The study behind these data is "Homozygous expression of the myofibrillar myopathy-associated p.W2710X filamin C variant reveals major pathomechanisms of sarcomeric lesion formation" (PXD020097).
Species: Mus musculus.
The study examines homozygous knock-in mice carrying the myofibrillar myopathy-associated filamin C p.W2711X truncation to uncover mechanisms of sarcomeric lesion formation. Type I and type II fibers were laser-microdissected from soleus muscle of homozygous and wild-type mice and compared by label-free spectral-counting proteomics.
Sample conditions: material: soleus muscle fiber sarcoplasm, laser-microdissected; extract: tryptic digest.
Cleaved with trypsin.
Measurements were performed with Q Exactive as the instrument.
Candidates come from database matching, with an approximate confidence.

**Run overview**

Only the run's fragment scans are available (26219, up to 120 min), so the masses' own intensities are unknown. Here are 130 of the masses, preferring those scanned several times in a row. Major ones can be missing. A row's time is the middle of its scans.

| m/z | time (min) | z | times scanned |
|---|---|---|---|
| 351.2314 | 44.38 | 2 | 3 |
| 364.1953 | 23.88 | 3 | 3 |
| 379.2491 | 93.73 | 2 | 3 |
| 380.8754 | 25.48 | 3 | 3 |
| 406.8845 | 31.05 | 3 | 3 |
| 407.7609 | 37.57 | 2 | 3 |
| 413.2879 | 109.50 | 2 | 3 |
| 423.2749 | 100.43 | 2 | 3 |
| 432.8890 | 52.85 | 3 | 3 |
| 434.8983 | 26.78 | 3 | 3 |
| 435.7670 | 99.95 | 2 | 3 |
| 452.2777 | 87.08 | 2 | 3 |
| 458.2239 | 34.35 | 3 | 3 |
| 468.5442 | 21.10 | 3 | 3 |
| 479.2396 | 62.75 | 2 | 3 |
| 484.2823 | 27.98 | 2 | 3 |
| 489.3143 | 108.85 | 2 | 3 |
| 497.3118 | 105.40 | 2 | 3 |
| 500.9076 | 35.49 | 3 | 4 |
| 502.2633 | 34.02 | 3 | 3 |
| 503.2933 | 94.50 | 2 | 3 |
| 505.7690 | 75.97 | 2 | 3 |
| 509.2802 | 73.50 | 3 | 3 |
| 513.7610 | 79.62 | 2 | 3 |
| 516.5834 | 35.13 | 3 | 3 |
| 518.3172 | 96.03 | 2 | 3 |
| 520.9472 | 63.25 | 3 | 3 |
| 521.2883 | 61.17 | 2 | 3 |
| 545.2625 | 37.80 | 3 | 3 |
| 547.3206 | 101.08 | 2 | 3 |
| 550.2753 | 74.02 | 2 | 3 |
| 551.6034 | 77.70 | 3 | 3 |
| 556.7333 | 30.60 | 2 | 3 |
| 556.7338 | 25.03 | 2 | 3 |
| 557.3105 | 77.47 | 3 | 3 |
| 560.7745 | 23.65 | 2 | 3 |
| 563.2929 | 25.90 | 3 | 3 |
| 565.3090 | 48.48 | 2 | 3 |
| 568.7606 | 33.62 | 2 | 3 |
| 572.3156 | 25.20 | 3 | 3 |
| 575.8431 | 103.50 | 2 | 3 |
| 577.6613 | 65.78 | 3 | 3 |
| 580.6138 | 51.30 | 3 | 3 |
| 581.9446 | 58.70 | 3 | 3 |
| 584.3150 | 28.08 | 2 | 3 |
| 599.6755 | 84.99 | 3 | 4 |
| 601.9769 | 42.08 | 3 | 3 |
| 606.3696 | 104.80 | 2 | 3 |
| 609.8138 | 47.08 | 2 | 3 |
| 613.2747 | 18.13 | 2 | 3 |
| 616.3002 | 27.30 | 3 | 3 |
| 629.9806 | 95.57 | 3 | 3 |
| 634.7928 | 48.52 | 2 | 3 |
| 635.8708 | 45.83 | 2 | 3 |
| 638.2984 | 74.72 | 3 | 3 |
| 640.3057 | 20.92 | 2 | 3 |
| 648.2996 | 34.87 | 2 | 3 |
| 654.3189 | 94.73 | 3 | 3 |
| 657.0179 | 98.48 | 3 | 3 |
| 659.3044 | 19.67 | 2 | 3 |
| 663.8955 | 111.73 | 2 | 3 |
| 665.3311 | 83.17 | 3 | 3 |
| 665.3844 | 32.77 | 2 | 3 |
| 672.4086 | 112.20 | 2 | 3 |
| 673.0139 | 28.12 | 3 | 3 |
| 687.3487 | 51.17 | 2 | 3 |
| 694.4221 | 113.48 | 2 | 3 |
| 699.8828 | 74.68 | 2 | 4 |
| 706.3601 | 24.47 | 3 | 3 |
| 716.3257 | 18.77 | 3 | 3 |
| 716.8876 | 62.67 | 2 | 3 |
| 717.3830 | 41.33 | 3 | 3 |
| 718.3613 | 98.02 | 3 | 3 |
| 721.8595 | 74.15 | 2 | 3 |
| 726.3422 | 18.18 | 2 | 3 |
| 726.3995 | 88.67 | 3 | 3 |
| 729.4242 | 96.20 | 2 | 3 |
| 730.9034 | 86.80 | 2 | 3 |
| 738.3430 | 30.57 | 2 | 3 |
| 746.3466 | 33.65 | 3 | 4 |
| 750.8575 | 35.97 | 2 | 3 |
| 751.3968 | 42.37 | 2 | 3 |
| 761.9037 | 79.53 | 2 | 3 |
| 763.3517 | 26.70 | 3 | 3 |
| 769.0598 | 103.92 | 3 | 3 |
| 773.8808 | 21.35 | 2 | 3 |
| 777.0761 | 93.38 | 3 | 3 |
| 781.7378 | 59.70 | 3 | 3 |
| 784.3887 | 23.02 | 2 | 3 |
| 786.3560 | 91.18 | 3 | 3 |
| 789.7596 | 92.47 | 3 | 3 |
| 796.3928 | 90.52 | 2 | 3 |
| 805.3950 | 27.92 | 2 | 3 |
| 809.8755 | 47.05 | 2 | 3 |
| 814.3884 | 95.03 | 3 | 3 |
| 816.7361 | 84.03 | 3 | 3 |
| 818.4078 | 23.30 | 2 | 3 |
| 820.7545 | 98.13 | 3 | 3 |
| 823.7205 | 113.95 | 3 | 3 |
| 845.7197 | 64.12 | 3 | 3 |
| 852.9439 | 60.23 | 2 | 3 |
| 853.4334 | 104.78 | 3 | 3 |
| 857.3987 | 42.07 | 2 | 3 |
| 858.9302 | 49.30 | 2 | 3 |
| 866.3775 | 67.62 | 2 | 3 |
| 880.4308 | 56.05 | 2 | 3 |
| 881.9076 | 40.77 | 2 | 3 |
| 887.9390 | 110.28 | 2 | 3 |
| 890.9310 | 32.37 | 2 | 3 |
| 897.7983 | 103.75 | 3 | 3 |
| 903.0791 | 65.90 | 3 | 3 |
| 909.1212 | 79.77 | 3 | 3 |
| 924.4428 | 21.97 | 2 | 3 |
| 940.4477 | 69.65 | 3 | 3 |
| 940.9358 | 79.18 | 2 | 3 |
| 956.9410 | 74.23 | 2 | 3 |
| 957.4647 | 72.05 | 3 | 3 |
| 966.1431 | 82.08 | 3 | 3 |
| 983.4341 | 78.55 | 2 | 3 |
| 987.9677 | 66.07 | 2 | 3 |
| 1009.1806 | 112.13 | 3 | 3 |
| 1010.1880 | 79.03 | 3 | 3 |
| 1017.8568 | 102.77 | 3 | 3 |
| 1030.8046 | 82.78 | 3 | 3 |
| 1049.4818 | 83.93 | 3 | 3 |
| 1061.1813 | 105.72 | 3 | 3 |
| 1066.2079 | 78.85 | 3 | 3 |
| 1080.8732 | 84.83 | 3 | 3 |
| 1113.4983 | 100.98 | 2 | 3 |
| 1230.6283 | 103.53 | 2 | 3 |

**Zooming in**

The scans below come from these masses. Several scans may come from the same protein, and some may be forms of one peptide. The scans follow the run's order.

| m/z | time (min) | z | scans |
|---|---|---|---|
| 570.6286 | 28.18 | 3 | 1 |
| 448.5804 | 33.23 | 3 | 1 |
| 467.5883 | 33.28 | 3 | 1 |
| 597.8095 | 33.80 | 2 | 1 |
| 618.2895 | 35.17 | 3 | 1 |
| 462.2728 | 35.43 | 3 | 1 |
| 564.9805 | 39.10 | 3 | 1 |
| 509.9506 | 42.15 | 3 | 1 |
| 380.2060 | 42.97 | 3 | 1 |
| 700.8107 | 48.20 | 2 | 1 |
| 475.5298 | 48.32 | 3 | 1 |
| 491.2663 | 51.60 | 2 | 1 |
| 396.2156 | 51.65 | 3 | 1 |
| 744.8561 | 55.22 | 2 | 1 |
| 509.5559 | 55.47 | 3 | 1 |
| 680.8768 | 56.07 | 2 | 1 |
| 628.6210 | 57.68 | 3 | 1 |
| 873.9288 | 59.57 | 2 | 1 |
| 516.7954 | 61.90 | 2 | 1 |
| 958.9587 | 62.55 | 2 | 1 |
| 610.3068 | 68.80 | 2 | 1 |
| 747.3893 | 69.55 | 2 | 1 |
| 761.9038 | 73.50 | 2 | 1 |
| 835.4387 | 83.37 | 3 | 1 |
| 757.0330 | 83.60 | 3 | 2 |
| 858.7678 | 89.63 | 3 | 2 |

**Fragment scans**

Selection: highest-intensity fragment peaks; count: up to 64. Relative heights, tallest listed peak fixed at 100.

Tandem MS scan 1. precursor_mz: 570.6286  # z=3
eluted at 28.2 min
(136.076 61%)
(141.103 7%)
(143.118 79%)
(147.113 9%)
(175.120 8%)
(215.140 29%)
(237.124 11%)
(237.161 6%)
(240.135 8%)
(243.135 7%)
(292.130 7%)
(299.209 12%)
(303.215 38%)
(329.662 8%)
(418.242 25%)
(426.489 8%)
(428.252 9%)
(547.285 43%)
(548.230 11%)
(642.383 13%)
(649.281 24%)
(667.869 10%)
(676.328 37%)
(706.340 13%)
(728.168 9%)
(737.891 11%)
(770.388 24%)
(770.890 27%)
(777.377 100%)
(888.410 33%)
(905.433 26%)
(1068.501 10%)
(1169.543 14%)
ID: (cam)-IKELTYQTEEDRK - 90%
Fragment matches: 136.076 (Imm-Y), 141.103 (b2-H2O 2+), 143.118 (a1), 147.113 (y1), 215.140 (int(LT)), 243.135 (int(EL)), 292.130 (int(YQ)), 299.209 (b2), 303.215 (y2), 329.662 (y5-H2O 2+), 418.242 (y3), 428.252 (b3), 547.285 (y4), 642.383 (b5), 676.328 (y5), 706.340 (y11 2+), 770.388 (y12 2+), 770.890 (y12 2+ isotope), 777.377 (y6), 888.410 (y7-NH3), 905.433 (y7), 1068.501 (y8), 1169.543 (y9)

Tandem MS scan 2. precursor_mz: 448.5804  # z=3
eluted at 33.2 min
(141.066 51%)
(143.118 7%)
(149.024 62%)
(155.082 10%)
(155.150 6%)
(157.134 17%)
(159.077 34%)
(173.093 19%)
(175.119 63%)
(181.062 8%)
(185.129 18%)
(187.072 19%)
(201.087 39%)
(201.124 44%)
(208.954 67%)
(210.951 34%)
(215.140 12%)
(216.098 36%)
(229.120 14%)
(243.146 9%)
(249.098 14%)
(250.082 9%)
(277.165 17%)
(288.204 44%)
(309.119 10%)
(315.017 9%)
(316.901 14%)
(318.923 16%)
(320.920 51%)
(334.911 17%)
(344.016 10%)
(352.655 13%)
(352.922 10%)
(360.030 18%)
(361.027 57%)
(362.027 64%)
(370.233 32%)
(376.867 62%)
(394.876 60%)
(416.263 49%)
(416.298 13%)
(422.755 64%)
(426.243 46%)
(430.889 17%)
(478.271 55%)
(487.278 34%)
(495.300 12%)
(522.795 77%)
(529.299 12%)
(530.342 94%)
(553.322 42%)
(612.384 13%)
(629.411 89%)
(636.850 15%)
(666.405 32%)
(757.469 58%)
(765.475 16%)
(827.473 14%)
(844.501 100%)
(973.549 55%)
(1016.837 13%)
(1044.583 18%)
ID: ADIAESQVNKLR - 99%
Fragment matches: 157.134 (int(IA-CO)), 159.077 (a2), 173.093 (int(AE-CO)), 175.119 (y1), 185.129 (int(IA)), 187.072 (b2), 201.087 (int(AE)), 201.124 (int(DI-CO)), 216.098 (int(SQ)), 229.120 (int(DI)), 243.146 (int(NK)), 288.204 (y2), 416.298 (y3), 422.755 (y7 2+), 478.271 (y8-H2O 2+), 487.278 (y8 2+), 522.795 (y9 2+), 530.342 (y4), 612.384 (y5-NH3), 629.411 (y5), 636.850 (y11 2+), 757.469 (y6), 827.473 (y7-NH3), 844.501 (y7), 973.549 (y8), 1044.583 (y9)

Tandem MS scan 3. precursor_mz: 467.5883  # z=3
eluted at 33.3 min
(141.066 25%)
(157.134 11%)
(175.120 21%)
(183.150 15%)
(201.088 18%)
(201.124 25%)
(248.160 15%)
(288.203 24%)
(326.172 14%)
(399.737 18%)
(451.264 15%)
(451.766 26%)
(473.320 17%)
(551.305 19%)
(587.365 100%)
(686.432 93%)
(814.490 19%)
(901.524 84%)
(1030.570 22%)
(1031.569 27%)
Compared with scan 2, this peptide measures about 57.02 Da heavier. Shared peaks include that scan's y1 and y2. Shifted by that mass: scan 2's y3 to 473.320, y4 to 587.365, y5 to 686.432, y6 to 814.490, y7 to 901.524.
ID: ADIAESQVNK(cam)LR - 90%
Fragment matches: 175.120 (y1), 201.088 (int(AE)), 288.203 (y2), 451.264 (y7 2+), 473.320 (y3), 551.305 (y9 2+), 587.365 (y4), 686.432 (y5), 814.490 (y6), 901.524 (y7), 1030.570 (y8), 1031.569 (y8 isotope)

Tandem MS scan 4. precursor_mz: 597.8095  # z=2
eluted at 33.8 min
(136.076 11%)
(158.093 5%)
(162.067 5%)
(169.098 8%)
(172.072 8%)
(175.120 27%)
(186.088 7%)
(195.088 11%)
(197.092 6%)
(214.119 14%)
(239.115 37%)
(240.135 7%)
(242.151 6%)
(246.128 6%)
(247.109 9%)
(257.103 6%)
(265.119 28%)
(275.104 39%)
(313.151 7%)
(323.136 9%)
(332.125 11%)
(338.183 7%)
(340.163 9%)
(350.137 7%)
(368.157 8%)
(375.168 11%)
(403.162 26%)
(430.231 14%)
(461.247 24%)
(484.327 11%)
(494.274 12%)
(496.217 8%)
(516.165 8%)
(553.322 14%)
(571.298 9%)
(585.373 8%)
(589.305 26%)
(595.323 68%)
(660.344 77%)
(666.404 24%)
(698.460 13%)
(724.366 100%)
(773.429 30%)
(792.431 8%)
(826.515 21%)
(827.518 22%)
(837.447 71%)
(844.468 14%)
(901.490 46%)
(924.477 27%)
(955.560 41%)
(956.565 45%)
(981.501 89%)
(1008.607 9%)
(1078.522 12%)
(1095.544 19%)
ID: VNGSLETK(fo)YR - 90%
Fragment matches: 136.076 (Imm-Y), 158.093 (y1-NH3), 172.072 (int(NG)), 175.120 (y1), 197.092 (b2-NH3), 214.119 (b2), 338.183 (y2), 340.163 (b4-H2O), 494.274 (y3), 595.323 (y4), 724.366 (y5), 837.447 (y6), 924.477 (y7), 981.501 (y8), 1078.522 (y9-NH3), 1095.544 (y9)

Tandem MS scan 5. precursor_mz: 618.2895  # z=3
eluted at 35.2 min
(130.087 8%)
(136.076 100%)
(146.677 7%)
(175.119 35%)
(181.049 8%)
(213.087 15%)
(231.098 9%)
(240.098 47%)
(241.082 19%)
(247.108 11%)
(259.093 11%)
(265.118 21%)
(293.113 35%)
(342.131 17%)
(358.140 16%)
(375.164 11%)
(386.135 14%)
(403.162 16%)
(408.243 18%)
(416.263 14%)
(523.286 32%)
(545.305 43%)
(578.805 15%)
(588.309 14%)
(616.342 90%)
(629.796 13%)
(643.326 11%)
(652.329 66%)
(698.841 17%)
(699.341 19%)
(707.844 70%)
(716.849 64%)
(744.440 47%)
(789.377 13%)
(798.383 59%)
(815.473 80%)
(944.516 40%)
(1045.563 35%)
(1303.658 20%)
ID: EQYEEETEAKAELQR - 99%
Fragment matches: 136.076 (Imm-Y), 175.119 (y1), 213.087 (int(ET-H2O)), 231.098 (int(ET)), 240.098 (b2-H2O), 241.082 (b2-NH3), 259.093 (int(EE)), 265.118 (int(YE-CO)), 293.113 (int(YE)), 403.162 (b3-H2O), 408.243 (y7 2+), 416.263 (y3), 523.286 (y9 2+), 545.305 (y4), 578.805 (y10-H2O 2+), 616.342 (y5), 643.326 (y11-H2O 2+), 652.329 (y11 2+), 707.844 (y12-H2O 2+), 716.849 (y12 2+), 744.440 (y6), 789.377 (y13-H2O 2+), 798.383 (y13 2+), 815.473 (y7), 944.516 (y8), 1045.563 (y9), 1303.658 (y11)

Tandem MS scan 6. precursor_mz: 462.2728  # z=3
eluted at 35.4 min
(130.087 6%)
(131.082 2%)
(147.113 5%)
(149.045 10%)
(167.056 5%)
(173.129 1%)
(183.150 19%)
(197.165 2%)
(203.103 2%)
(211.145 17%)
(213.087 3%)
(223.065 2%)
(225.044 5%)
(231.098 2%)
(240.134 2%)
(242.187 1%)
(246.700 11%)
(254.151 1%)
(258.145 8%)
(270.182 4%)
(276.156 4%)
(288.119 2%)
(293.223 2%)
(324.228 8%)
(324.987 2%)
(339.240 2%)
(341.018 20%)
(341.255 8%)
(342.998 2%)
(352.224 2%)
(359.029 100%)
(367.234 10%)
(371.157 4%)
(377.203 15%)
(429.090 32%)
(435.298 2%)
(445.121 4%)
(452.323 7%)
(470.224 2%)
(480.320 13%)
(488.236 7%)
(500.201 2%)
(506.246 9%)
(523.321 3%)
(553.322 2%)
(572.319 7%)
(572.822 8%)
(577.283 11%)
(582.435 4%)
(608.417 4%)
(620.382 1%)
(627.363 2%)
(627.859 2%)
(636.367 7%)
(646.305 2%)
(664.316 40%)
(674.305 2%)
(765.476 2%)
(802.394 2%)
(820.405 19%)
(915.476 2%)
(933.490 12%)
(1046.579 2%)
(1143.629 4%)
ID: IKPLLK(fo)SAETEK - 90%
Fragment matches: 130.087 (y1-NH3), 147.113 (y1), 242.187 (b2), 258.145 (y2-H2O), 276.156 (y2), 288.119 (int(SAE)), 324.228 (int(PLL)), 339.240 (b3), 377.203 (y3), 435.298 (b4-NH3), 452.323 (b4), 480.320 (int(PLLK(fo))), 488.236 (y4-H2O), 506.246 (y4), 572.319 (y10 2+), 572.822 (y10 2+ isotope), 577.283 (y5), 627.363 (y11-H2O 2+), 627.859 (y11-H2O 2+ isotope), 636.367 (y11 2+), 646.305 (y6-H2O), 664.316 (y6), 802.394 (y7-H2O), 820.405 (y7), 915.476 (y8-H2O), 933.490 (y8), 1046.579 (y9), 1143.629 (y10)

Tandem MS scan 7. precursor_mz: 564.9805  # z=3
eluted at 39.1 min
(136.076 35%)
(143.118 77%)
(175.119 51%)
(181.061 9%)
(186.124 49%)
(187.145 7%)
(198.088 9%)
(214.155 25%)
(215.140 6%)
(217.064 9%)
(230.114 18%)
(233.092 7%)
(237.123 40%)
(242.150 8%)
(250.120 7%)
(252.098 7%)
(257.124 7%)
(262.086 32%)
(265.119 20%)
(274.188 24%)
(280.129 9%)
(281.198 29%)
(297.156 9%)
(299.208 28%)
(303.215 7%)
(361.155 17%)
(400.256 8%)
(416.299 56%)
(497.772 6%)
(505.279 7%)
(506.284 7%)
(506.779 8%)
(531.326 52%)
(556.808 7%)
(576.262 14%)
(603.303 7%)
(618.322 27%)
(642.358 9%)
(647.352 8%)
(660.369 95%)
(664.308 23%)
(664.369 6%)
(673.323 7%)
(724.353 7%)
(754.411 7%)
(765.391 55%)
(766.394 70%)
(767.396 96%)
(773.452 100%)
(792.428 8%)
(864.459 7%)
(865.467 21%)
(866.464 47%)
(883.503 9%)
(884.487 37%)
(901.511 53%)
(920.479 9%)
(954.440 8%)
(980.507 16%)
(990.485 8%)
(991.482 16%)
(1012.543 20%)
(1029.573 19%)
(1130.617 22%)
ID: GKLTYTQQLEDLKR - 99%
Fragment matches: 136.076 (Imm-Y), 175.119 (y1), 186.124 (b2), 187.145 (int(LT-CO)), 214.155 (int(QL-CO)), 215.140 (int(LT)), 230.114 (int(TQ)), 237.123 (int(TY-CO)), 242.150 (int(QL)), 257.124 (int(QQ)), 265.119 (int(TY)), 281.198 (b3-H2O), 299.208 (b3), 303.215 (y2), 400.256 (b4), 416.299 (y3), 506.284 (y8-H2O 2+), 506.779 (y8-NH3 2+), 531.326 (y4), 556.808 (y9-H2O 2+), 642.358 (y5-H2O), 660.369 (y5), 664.369 (b6), 754.411 (y12 2+), 773.452 (y6), 792.428 (b7), 883.503 (y7-H2O), 884.487 (y7-NH3), 901.511 (y7), 920.479 (b8), 1012.543 (y8-NH3), 1029.573 (y8), 1130.617 (y9)

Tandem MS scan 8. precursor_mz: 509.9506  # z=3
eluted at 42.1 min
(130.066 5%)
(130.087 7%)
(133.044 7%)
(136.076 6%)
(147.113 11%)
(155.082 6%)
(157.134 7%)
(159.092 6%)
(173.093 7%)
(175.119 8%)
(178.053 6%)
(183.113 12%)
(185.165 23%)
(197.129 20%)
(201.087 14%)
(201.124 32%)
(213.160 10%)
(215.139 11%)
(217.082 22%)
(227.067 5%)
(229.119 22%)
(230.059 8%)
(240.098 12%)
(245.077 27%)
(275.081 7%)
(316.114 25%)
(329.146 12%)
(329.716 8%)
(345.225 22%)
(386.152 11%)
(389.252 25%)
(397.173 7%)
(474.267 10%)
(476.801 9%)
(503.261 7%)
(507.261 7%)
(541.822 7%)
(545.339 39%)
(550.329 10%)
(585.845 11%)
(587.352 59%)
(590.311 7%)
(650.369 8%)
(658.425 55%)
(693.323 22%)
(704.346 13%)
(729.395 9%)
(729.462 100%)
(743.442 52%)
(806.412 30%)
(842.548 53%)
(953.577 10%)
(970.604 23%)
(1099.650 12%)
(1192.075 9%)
ID: LDEAEQLALK(fo)GGKK - 45% or LDEAEQIALK(fo)GGKK - 45%
Leucine and isoleucine cannot be told apart here.
Fragment matches, taking the likeliest candidate: 130.087 (y1-NH3), 147.113 (y1), 173.093 (int(EA-CO)), 201.087 (int(EA)), 201.124 (a2), 217.082 (int(DE-CO)), 227.067 (int(DE-H2O)), 229.119 (b2), 245.077 (int(DE)), 316.114 (int(DEA)), 329.146 (int(AEQ)), 329.716 (y6 2+), 389.252 (y4), 545.339 (y5), 550.329 (y10 2+), 585.845 (y11 2+), 650.369 (y12 2+), 658.425 (y6), 729.462 (y7), 842.548 (y8), 953.577 (y9-NH3), 970.604 (y9), 1099.650 (y10)

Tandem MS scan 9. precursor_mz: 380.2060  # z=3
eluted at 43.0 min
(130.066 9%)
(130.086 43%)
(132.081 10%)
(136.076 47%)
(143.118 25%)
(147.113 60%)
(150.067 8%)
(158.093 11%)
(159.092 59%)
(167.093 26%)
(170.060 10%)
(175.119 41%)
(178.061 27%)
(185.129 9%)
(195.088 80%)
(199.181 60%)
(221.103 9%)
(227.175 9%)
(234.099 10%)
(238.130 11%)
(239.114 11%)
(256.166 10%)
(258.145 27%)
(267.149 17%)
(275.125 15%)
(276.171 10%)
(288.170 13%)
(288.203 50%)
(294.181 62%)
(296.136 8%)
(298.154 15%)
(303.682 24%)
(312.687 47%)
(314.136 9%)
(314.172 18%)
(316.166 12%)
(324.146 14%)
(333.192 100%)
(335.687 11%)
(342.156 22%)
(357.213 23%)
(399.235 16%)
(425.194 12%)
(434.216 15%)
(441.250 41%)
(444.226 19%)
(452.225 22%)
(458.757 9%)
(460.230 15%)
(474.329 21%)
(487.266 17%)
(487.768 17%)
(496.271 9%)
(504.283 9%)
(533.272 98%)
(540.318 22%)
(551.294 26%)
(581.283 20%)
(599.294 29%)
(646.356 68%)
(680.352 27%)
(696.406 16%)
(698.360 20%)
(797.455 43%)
ID: FGHTK(fo)VFFK - 90%
Fragment matches: 130.086 (y1-NH3), 147.113 (y1), 276.171 (y2-H2O), 294.181 (y2), 296.136 (int(GHT)), 324.146 (b3-H2O), 342.156 (b3), 357.213 (int(TK(fo)V)), 399.235 (y6 2+), 425.194 (b4-H2O), 441.250 (y3), 452.225 (int(GHTK(fo))), 458.757 (y7-H2O 2+), 487.266 (y8-H2O 2+), 487.768 (y8-H2O 2+ isotope), 496.271 (y8 2+), 504.283 (int(TK(fo)VF)), 540.318 (y4), 581.283 (b5-H2O), 599.294 (b5), 680.352 (b6-H2O), 696.406 (y5), 698.360 (b6), 797.455 (y6)

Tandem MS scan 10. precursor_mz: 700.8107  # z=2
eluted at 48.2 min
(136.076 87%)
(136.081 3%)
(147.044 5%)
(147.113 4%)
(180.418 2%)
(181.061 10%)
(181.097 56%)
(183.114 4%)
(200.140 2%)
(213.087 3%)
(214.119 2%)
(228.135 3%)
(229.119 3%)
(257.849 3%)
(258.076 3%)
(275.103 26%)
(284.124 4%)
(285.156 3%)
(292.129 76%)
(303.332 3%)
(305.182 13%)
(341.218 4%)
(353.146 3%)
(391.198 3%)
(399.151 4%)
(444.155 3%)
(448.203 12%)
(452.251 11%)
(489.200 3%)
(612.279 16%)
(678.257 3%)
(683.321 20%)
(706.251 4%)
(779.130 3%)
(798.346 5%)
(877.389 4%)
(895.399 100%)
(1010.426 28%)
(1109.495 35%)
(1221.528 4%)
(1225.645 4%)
ID: YQVDPDAC(cam)FSAK - 99%
Fragment matches: 136.076 (Imm-Y), 147.113 (y1), 200.140 (y2-H2O), 213.087 (int(DP)), 228.135 (int(QV)), 275.103 (b2-NH3), 284.124 (int(PDA)), 292.129 (b2), 305.182 (y3), 391.198 (b3), 399.151 (int(DPDA)), 444.155 (int(PDAC(cam))), 448.203 (y8 2+), 452.251 (y4), 489.200 (b4-NH3), 612.279 (y5), 678.257 (int(PDAC(cam)FS)), 683.321 (y6), 798.346 (y7), 877.389 (y8-H2O), 895.399 (y8), 1010.426 (y9), 1109.495 (y10)

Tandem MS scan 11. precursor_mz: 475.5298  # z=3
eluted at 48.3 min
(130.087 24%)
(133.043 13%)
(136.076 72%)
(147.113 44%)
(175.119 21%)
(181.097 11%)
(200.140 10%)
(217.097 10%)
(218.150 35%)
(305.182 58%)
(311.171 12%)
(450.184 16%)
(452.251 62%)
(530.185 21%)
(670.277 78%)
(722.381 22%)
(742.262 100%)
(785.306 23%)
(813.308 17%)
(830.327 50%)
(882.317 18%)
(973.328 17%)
Relative to scan 10, the neutral mass is about 23.96 Da heavier. Recurring here: that scan's y1, y3 and y4.
ID: YQVDPDAC(cam)FSAK and an aluminium ion in place of three protons (+23.958 Da), position not fixed by the fragments - 90%
Fragment matches: 130.087 (y1-NH3), 133.043 (Imm-C(cam)), 136.076 (Imm-Y), 147.113 (y1), 200.140 (y2-H2O), 218.150 (y2), 305.182 (y3), 452.251 (y4), 530.185 (b4), 742.262 (b6), 785.306 (a7), 813.308 (b7), 973.328 (b8)

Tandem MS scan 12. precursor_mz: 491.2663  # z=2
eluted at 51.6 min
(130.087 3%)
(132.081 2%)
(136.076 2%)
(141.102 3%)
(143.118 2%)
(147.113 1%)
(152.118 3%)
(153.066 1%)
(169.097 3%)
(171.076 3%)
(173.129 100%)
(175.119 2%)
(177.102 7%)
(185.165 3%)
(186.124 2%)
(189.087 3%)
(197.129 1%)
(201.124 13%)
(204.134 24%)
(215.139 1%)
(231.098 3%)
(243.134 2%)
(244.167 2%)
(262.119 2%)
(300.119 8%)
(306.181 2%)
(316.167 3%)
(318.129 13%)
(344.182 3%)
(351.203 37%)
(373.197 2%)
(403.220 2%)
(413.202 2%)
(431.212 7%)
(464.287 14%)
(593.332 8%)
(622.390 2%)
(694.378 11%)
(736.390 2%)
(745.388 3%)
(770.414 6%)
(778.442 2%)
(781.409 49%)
ID: not identified

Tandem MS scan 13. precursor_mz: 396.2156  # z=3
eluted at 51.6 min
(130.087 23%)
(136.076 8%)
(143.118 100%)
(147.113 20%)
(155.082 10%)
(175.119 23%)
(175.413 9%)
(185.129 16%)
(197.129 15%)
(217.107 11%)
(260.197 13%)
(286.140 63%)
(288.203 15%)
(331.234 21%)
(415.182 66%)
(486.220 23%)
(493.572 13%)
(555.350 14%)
ID: (cam)-LDEAEQLALK - 35% or (cam)-LDEAEQIALK - 35%
Leucine and isoleucine cannot be told apart here.
Fragment matches, taking the likeliest candidate: 130.087 (y1-NH3), 143.118 (a1), 147.113 (y1), 185.129 (int(LA)), 260.197 (y2), 286.140 (b2), 331.234 (y3), 415.182 (b3), 486.220 (b4), 555.350 (y5-NH3)

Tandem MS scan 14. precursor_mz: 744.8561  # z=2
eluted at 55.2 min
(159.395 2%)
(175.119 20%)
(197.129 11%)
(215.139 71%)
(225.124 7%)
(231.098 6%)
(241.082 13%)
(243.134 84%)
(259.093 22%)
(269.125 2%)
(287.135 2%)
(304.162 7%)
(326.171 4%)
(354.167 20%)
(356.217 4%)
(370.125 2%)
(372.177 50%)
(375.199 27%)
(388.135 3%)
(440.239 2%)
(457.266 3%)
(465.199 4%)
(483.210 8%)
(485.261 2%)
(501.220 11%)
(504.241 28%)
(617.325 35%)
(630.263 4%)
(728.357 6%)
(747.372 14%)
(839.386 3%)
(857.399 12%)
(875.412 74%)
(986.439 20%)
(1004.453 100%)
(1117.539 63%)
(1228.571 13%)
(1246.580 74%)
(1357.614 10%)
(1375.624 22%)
ID: IEELEEEIEAER - 50% or IEELEEELEAER - 50%
Leucine and isoleucine cannot be told apart here.
Fragment matches, taking the likeliest candidate: 175.119 (y1), 215.139 (a2), 225.124 (b2-H2O), 231.098 (int(EE-CO)), 241.082 (int(EE-H2O)), 243.134 (b2), 259.093 (int(EE)), 287.135 (y2-NH3), 304.162 (y2), 354.167 (b3-H2O), 370.125 (int(EEE-H2O)), 372.177 (b3), 375.199 (y3), 388.135 (int(EEE)), 457.266 (a4), 485.261 (b4), 501.220 (int(EELE)), 504.241 (y4), 617.325 (y5), 728.357 (y6-H2O), 857.399 (y7-H2O), 875.412 (y7), 986.439 (y8-H2O), 1004.453 (y8), 1117.539 (y9), 1228.571 (y10-H2O), 1246.580 (y10), 1357.614 (y11-H2O), 1375.624 (y11)

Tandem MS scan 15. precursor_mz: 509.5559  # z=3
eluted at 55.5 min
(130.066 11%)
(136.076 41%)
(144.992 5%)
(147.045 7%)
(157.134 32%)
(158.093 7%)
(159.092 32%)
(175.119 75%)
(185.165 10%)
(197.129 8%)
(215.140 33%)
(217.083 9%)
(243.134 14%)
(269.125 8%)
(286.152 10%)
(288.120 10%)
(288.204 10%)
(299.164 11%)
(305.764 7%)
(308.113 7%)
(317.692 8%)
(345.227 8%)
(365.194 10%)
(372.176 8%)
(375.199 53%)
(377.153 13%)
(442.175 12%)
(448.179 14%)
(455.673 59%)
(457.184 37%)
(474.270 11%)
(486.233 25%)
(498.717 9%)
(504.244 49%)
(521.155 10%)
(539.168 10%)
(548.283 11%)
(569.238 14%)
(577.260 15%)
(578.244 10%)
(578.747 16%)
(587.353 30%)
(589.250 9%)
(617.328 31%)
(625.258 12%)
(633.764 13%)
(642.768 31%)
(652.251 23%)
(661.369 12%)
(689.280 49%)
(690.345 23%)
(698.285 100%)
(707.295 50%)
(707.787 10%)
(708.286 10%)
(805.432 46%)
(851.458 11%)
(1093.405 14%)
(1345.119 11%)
ID: IEELEEEIEAER plus a calcium ion in place of two protons (+37.947 Da), site not determined - 45% or IEELEEELEAER plus a calcium ion in place of two protons (+37.947 Da), site not determined - 45%
Leucine and isoleucine cannot be told apart here.
Fragment matches, taking the likeliest candidate: 158.093 (y1-NH3), 175.119 (y1), 215.140 (a2), 243.134 (b2), 286.152 (y2-H2O), 372.176 (b3), 375.199 (y3), 448.179 (y7-H2O 2+), 457.184 (y7 2+), 486.233 (y4-H2O), 504.244 (y4), 539.168 (int(LEEE(ca))), 569.238 (y9-H2O 2+), 578.244 (y9 2+), 617.328 (y5), 633.764 (y10-H2O 2+), 642.768 (y10 2+), 698.285 (y11-H2O 2+), 707.295 (y11 2+)

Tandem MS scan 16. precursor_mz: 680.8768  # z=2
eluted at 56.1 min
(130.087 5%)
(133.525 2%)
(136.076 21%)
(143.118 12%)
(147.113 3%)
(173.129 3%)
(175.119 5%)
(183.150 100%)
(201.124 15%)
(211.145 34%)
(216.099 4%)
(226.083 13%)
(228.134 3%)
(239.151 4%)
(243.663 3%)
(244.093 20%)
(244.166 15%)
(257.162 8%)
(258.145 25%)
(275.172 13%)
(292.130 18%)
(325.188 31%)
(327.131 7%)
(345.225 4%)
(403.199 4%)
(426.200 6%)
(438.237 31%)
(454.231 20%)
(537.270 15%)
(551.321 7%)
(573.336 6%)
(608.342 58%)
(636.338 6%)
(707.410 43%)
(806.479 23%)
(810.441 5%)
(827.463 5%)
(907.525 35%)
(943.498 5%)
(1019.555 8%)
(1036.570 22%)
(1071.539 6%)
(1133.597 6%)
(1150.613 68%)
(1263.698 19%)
ID: PLNETVVGLYQK - 99%
Fragment matches: 130.087 (y1-NH3), 136.076 (Imm-Y), 147.113 (y1), 173.129 (int(TV-CO)), 183.150 (a2), 201.124 (int(TV)), 211.145 (b2), 216.099 (int(NE-CO)), 226.083 (int(NE-H2O)), 228.134 (int(LN)), 244.093 (int(NE)), 257.162 (y2-H2O), 258.145 (y2-NH3), 275.172 (y2), 292.130 (int(YQ)), 325.188 (b3), 438.237 (y3), 454.231 (b4), 537.270 (b5-H2O), 551.321 (y4), 608.342 (y5), 636.338 (b6-H2O), 707.410 (y6), 806.479 (y7), 810.441 (b8), 907.525 (y8), 1036.570 (y9), 1133.597 (y10-NH3), 1150.613 (y10), 1263.698 (y11)

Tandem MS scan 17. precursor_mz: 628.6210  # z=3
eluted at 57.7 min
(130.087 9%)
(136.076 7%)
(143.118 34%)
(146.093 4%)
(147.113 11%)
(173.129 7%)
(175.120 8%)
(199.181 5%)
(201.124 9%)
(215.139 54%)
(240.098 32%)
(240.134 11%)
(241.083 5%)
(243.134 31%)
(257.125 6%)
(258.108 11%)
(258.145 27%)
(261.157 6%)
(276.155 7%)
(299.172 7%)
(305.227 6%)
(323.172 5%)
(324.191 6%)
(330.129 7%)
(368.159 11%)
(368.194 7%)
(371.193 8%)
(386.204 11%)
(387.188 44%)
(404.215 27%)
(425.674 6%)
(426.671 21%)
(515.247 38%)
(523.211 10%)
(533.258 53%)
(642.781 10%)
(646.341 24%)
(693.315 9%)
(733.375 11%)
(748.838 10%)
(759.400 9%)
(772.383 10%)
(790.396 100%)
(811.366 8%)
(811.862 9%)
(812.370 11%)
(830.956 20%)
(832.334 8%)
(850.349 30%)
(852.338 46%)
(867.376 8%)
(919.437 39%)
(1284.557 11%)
ID: LEQQTDDLEGSLEQEK with a sodium ion in place of a proton (+21.982 Da) (unlocalised) - 90%
Fragment matches: 130.087 (y1-NH3), 147.113 (y1), 173.129 (int(SL-CO)), 201.124 (int(SL)), 215.139 (a2), 240.098 (int(EQ-H2O)), 243.134 (b2), 257.125 (int(QQ)), 258.108 (int(EQ)), 258.145 (y2-H2O), 276.155 (y2), 371.193 (b3), 386.204 (y3-H2O), 387.188 (y3-NH3), 404.215 (y3), 515.247 (y4-H2O), 533.258 (y4), 642.781 (y11 2+), 646.341 (y5), 693.315 (y12 2+), 733.375 (y6), 772.383 (y7-H2O), 790.396 (y7), 852.338 (b7), 919.437 (y8), 1284.557 (y11)

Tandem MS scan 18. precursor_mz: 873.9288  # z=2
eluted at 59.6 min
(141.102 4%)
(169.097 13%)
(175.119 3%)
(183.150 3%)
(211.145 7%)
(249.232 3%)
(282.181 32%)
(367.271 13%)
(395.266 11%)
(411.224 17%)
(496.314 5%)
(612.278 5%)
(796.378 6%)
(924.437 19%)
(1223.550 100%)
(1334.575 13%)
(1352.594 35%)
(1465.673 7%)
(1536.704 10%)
ID: LPAIEPSDQGQYLC(cam)R - 99%
Fragment matches: 141.102 (int(PA-CO)), 169.097 (int(PA)), 175.119 (y1), 183.150 (a2), 211.145 (b2), 282.181 (b3), 367.271 (a4), 395.266 (b4), 411.224 (int(PAIE)), 612.278 (y10 2+), 796.378 (y6), 924.437 (y7), 1223.550 (y10), 1334.575 (y11-H2O), 1352.594 (y11), 1465.673 (y12), 1536.704 (y13)

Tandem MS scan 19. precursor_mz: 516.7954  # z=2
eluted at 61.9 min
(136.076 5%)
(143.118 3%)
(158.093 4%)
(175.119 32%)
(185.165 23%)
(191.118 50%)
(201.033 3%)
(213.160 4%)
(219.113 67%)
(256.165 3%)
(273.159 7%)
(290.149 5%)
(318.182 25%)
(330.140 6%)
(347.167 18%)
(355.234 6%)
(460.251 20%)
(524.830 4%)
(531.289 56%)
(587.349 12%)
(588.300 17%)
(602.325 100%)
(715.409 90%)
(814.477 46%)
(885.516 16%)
ID: FAVIAAIGDR - 99%
Fragment matches: 158.093 (y1-NH3), 175.119 (y1), 185.165 (int(VI-CO)), 191.118 (a2), 213.160 (int(VI)), 219.113 (b2), 256.165 (int(IAA)), 290.149 (y2), 318.182 (b3), 330.140 (y3-NH3), 347.167 (y3), 355.234 (int(AVIA)), 460.251 (y4), 531.289 (y5), 602.325 (y6), 715.409 (y7), 814.477 (y8), 885.516 (y9)

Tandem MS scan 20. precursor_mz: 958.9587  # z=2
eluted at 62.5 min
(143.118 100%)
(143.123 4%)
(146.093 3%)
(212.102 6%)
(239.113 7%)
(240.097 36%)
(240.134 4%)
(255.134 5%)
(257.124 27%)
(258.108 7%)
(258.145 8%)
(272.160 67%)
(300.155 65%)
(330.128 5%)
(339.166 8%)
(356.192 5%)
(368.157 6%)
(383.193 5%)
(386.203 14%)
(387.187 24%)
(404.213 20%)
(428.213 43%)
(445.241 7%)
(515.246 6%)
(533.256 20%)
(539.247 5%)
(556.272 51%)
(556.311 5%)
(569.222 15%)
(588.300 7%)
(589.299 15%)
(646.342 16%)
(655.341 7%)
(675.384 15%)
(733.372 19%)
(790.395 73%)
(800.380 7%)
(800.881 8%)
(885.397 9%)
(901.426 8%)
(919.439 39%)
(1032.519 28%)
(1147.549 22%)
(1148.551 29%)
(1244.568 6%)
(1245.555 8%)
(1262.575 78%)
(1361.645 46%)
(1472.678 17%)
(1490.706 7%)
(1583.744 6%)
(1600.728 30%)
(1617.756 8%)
ID: (cam)-LEQQVDDLEGSLEQEK - 65% or LE(cam)QQVDDLEGSLEQEK - 10%
Localization is not certain.
Fragment matches, taking the likeliest candidate: 143.118 (a1), 240.097 (int(EQ-H2O)), 257.124 (int(QQ)), 258.108 (int(EQ)), 258.145 (y2-H2O), 272.160 (a2), 300.155 (b2), 330.128 (int(VDD)), 356.192 (int(QQV)), 386.203 (y3-H2O), 387.187 (y3-NH3), 404.213 (y3), 428.213 (b3), 515.246 (y4-H2O), 533.256 (y4), 539.247 (b4-NH3), 556.272 (b4), 646.342 (y5), 655.341 (b5), 733.372 (y6), 790.395 (y7), 800.380 (y14-H2O 2+), 800.881 (y14-H2O 2+ isotope), 885.397 (b7), 901.426 (y8-H2O), 919.439 (y8), 1032.519 (y9), 1147.549 (y10), 1148.551 (y10 isotope), 1244.568 (y11-H2O), 1245.555 (y11-NH3), 1262.575 (y11), 1361.645 (y12), 1472.678 (y13-NH3), 1600.728 (y14-NH3), 1617.756 (y14)

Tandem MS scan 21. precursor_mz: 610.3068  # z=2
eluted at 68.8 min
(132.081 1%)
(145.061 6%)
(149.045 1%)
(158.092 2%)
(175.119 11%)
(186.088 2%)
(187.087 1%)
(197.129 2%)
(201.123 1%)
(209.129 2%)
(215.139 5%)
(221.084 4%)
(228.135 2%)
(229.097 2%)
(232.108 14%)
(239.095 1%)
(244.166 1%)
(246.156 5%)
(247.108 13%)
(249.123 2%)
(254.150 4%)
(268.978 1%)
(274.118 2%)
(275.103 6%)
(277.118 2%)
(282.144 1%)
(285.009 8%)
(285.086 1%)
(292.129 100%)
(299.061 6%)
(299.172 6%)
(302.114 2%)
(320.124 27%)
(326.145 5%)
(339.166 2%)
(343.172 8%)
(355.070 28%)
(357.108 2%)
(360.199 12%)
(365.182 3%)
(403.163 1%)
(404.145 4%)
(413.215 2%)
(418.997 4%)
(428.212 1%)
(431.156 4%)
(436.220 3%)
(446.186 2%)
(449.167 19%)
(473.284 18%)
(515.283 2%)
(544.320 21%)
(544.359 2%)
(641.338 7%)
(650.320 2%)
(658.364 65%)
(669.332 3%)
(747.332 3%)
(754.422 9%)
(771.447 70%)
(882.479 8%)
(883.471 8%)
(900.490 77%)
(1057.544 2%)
ID: (cam)-DFELNALNAR - 50% or D(cam)FELNALNAR - 10%
Localization is not certain.
Fragment matches, taking the likeliest candidate: 145.061 (a1), 158.092 (y1-NH3), 175.119 (y1), 186.088 (int(NA)), 228.135 (int(LN)), 246.156 (y2), 249.123 (int(FE-CO)), 277.118 (int(FE)), 292.129 (a2), 299.172 (int(LNA)), 302.114 (b2-H2O), 320.124 (b2), 343.172 (y3-NH3), 360.199 (y3), 413.215 (int(NALN)), 428.212 (int(ELNA)), 431.156 (b3-H2O), 449.167 (b3), 473.284 (y4), 515.283 (y9-H2O 2+), 544.320 (y5), 641.338 (y6-NH3), 658.364 (y6), 747.332 (b6), 754.422 (y7-NH3), 771.447 (y7), 882.479 (y8-H2O), 883.471 (y8-NH3), 900.490 (y8)

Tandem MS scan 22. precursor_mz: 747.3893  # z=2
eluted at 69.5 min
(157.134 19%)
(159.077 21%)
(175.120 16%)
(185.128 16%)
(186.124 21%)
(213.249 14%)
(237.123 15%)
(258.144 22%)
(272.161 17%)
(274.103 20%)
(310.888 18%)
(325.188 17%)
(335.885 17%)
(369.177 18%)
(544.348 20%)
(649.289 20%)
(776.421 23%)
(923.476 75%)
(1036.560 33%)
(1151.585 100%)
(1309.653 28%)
ID: LASADIET(fo)YLLEK - 35%
Fragment matches: 157.134 (a2), 159.077 (int(AS)), 185.128 (b2), 258.144 (y2-H2O), 272.161 (b3), 274.103 (int(SAD)), 325.188 (b4-H2O), 776.421 (y6-H2O), 923.476 (y7), 1036.560 (y8), 1151.585 (y9), 1309.653 (y11)

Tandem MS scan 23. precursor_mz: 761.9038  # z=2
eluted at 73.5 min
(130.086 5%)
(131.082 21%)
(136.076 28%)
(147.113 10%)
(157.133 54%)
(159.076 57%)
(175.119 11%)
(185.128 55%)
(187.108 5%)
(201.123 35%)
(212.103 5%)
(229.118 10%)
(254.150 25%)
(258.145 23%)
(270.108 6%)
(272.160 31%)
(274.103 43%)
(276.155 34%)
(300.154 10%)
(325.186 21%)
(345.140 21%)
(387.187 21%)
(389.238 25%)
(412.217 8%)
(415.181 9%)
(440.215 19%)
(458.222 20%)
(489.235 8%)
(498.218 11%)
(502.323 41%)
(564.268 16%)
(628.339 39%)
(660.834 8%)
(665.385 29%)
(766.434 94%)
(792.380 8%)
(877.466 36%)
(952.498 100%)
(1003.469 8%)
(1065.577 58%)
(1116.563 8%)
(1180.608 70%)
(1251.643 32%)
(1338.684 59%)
ID: LASADIE(cam)TYLLEK - 75%
Fragment matches: 130.086 (y1-NH3), 131.082 (int(AS-CO)), 136.076 (Imm-Y), 147.113 (y1), 157.133 (a2), 159.076 (int(AS)), 185.128 (b2), 201.123 (int(DI-CO)), 229.118 (int(DI)), 254.150 (b3-H2O), 258.145 (y2-H2O), 272.160 (b3), 274.103 (int(SAD)), 276.155 (y2), 300.154 (int(IE(cam))), 325.186 (b4-H2O), 345.140 (int(ASAD)), 387.187 (int(SADI)), 389.238 (y3), 415.181 (int(DIE(cam))), 440.215 (b5-H2O), 458.222 (b5), 502.323 (y4), 564.268 (int(IE(cam)TY)), 660.834 (y11-H2O 2+), 665.385 (y5), 766.434 (y6), 952.498 (y7), 1003.469 (b9-H2O), 1065.577 (y8), 1116.563 (b10-H2O), 1180.608 (y9), 1251.643 (y10), 1338.684 (y11)

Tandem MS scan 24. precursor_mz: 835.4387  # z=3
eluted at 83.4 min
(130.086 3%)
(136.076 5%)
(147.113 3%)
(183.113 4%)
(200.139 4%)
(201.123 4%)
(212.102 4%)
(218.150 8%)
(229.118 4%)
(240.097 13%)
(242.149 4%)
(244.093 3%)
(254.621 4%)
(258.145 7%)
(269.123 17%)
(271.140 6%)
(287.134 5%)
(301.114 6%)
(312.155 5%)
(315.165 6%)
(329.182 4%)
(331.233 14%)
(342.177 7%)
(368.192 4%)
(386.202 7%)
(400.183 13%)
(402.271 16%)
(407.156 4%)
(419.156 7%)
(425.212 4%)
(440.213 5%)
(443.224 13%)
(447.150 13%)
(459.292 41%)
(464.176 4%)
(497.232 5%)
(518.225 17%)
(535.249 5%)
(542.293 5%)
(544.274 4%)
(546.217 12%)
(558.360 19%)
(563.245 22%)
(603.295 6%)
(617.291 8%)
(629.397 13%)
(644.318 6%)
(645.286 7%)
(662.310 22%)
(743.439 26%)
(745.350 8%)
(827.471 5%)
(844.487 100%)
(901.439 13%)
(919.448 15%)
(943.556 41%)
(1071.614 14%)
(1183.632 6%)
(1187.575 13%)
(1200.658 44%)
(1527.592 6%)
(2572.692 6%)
ID: VGNEYVTKGQNVQQVTNSVGALAK - 90%
Fragment matches: 130.086 (y1-NH3), 136.076 (Imm-Y), 147.113 (y1), 200.139 (y2-H2O), 201.123 (y2-NH3), 218.150 (y2), 242.149 (int(GAL)), 271.140 (b3), 301.114 (int(GNE)), 315.165 (int(VTN)), 329.182 (int(QVT)), 331.233 (y3), 342.177 (int(QNV)), 400.183 (b4), 402.271 (y4), 407.156 (int(NEY)), 443.224 (int(QVTN)), 459.292 (y5), 464.176 (int(GNEY)), 535.249 (a5), 546.217 (b5-NH3), 558.360 (y6), 563.245 (b5), 645.286 (b6-NH3), 662.310 (b6), 745.350 (b7-H2O)

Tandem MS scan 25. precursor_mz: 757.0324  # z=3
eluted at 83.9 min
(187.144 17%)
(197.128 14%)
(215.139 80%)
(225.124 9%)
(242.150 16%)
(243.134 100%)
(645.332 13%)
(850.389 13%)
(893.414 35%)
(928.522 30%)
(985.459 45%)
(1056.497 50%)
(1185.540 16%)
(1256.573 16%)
ID: LELQSALEEAEASLEH(cam)EEGK - 25% or LELQSALEEAEASLEHE(cam)EGK - 5% or LELQSALEEAEASLEHEE(cam)GK - 5% or LELQSALEEAEASLE(cam)HEEGK - 5%
Localization is not certain.
Fragment matches, taking the likeliest candidate: 215.139 (a2), 225.124 (b2-H2O), 242.150 (int(LQ)), 243.134 (b2), 893.414 (y16 2+), 985.459 (y8), 1056.497 (y9), 1185.540 (y10), 1256.573 (y11)

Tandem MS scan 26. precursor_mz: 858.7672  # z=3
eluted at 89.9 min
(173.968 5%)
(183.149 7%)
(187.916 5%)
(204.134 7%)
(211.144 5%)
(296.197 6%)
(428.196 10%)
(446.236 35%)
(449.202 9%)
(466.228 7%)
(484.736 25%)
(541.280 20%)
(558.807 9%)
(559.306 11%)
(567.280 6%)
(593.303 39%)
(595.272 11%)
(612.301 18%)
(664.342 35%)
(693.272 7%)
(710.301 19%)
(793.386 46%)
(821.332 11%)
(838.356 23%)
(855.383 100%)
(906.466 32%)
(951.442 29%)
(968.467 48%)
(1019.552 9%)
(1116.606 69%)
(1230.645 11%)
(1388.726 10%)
ID: unassigned

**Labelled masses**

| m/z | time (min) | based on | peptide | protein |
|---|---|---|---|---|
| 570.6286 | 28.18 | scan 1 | (cam)-IKELTYQTEEDRK | Myh7 |
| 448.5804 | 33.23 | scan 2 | ADIAESQVNKLR | Myh7 (or a close relative) |
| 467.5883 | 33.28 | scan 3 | ADIAESQVNK(cam)LR | Myh7 (or a close relative) |
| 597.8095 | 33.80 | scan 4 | VNGSLETK(fo)YR | Vdac1 |
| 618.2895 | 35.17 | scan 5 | EQYEEETEAKAELQR | Myh7 |
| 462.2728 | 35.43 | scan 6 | IKPLLK(fo)SAETEK | Myh7 (or a close relative) |
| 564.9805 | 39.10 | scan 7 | GKLTYTQQLEDLKR | Myh7 |
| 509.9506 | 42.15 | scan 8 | LDEAEQLALK(fo)GGKK (I or L uncertain) | Myh7 (or a close relative) |
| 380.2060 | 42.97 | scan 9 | FGHTK(fo)VFFK | Myh7 (or a close relative) |
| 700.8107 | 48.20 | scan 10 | YQVDPDAC(cam)FSAK | Vdac1 |
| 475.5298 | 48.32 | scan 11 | YQVDPDAC(cam)FSAK with an aluminium ion in place of three protons (+23.958 Da) (unlocalised) | Vdac1 |
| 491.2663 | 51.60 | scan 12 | unassigned | - |
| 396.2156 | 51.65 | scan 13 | (cam)-LDEAEQLALK (only a guess) | Myh7 (or a close relative), if the peptide is right |
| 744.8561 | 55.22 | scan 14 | IEELEEEIEAER (I or L uncertain) | Myh7 (or a close relative) |
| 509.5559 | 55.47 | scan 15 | IEELEEEIEAER plus a calcium ion in place of two protons (+37.947 Da), site not determined (I or L uncertain) | Myh7 (or a close relative) |
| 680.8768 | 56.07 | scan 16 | PLNETVVGLYQK | Myh7 (or a close relative) |
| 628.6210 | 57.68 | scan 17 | LEQQTDDLEGSLEQEK, carrying a sodium ion in place of a proton (+21.982 Da) at an undetermined site | a variant or close relative of Myh7 |
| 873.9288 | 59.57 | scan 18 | LPAIEPSDQGQYLC(cam)R | Hspg2 |
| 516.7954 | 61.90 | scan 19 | FAVIAAIGDR | Myh7 |
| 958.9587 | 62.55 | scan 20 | (cam)-LEQQVDDLEGSLEQEK (uncertain) | Myh7 (or a close relative), if the peptide is right |
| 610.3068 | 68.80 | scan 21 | (cam)-DFELNALNAR (uncertain) | Myh7, if the peptide is right |
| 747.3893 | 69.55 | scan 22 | LASADIET(fo)YLLEK (only a guess) | Myh7 (or a close relative), if the peptide is right |
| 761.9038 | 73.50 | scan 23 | LASADIE(cam)TYLLEK (uncertain) | Myh7 (or a close relative), if the peptide is right |
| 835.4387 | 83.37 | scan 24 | VGNEYVTKGQNVQQVTNSVGALAK | a variant or close relative of Myh7 |
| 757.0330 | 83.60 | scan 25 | LELQSALEEAEASLEH(cam)EEGK (only a guess) | Myh7 (or a close relative), if the peptide is right |
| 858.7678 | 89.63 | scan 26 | unassigned | - |

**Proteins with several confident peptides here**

- Scans 1, 2, 3, 5, 6, 7, 8, 9, 14, 15, 16, 17, 19 and 24: 12 peptides of Myosin-7 (Myh7, Q91Z83) or of its close relatives. Scans 13, 20, 21, 22, 23 and 25 may belong here too.
- Scans 4, 10 and 11: 2 peptides of Non-selective voltage-gated ion channel VDAC1 (Vdac1, Q60932). These scans cover residues 67-76 and 238-249 of its 296 residues.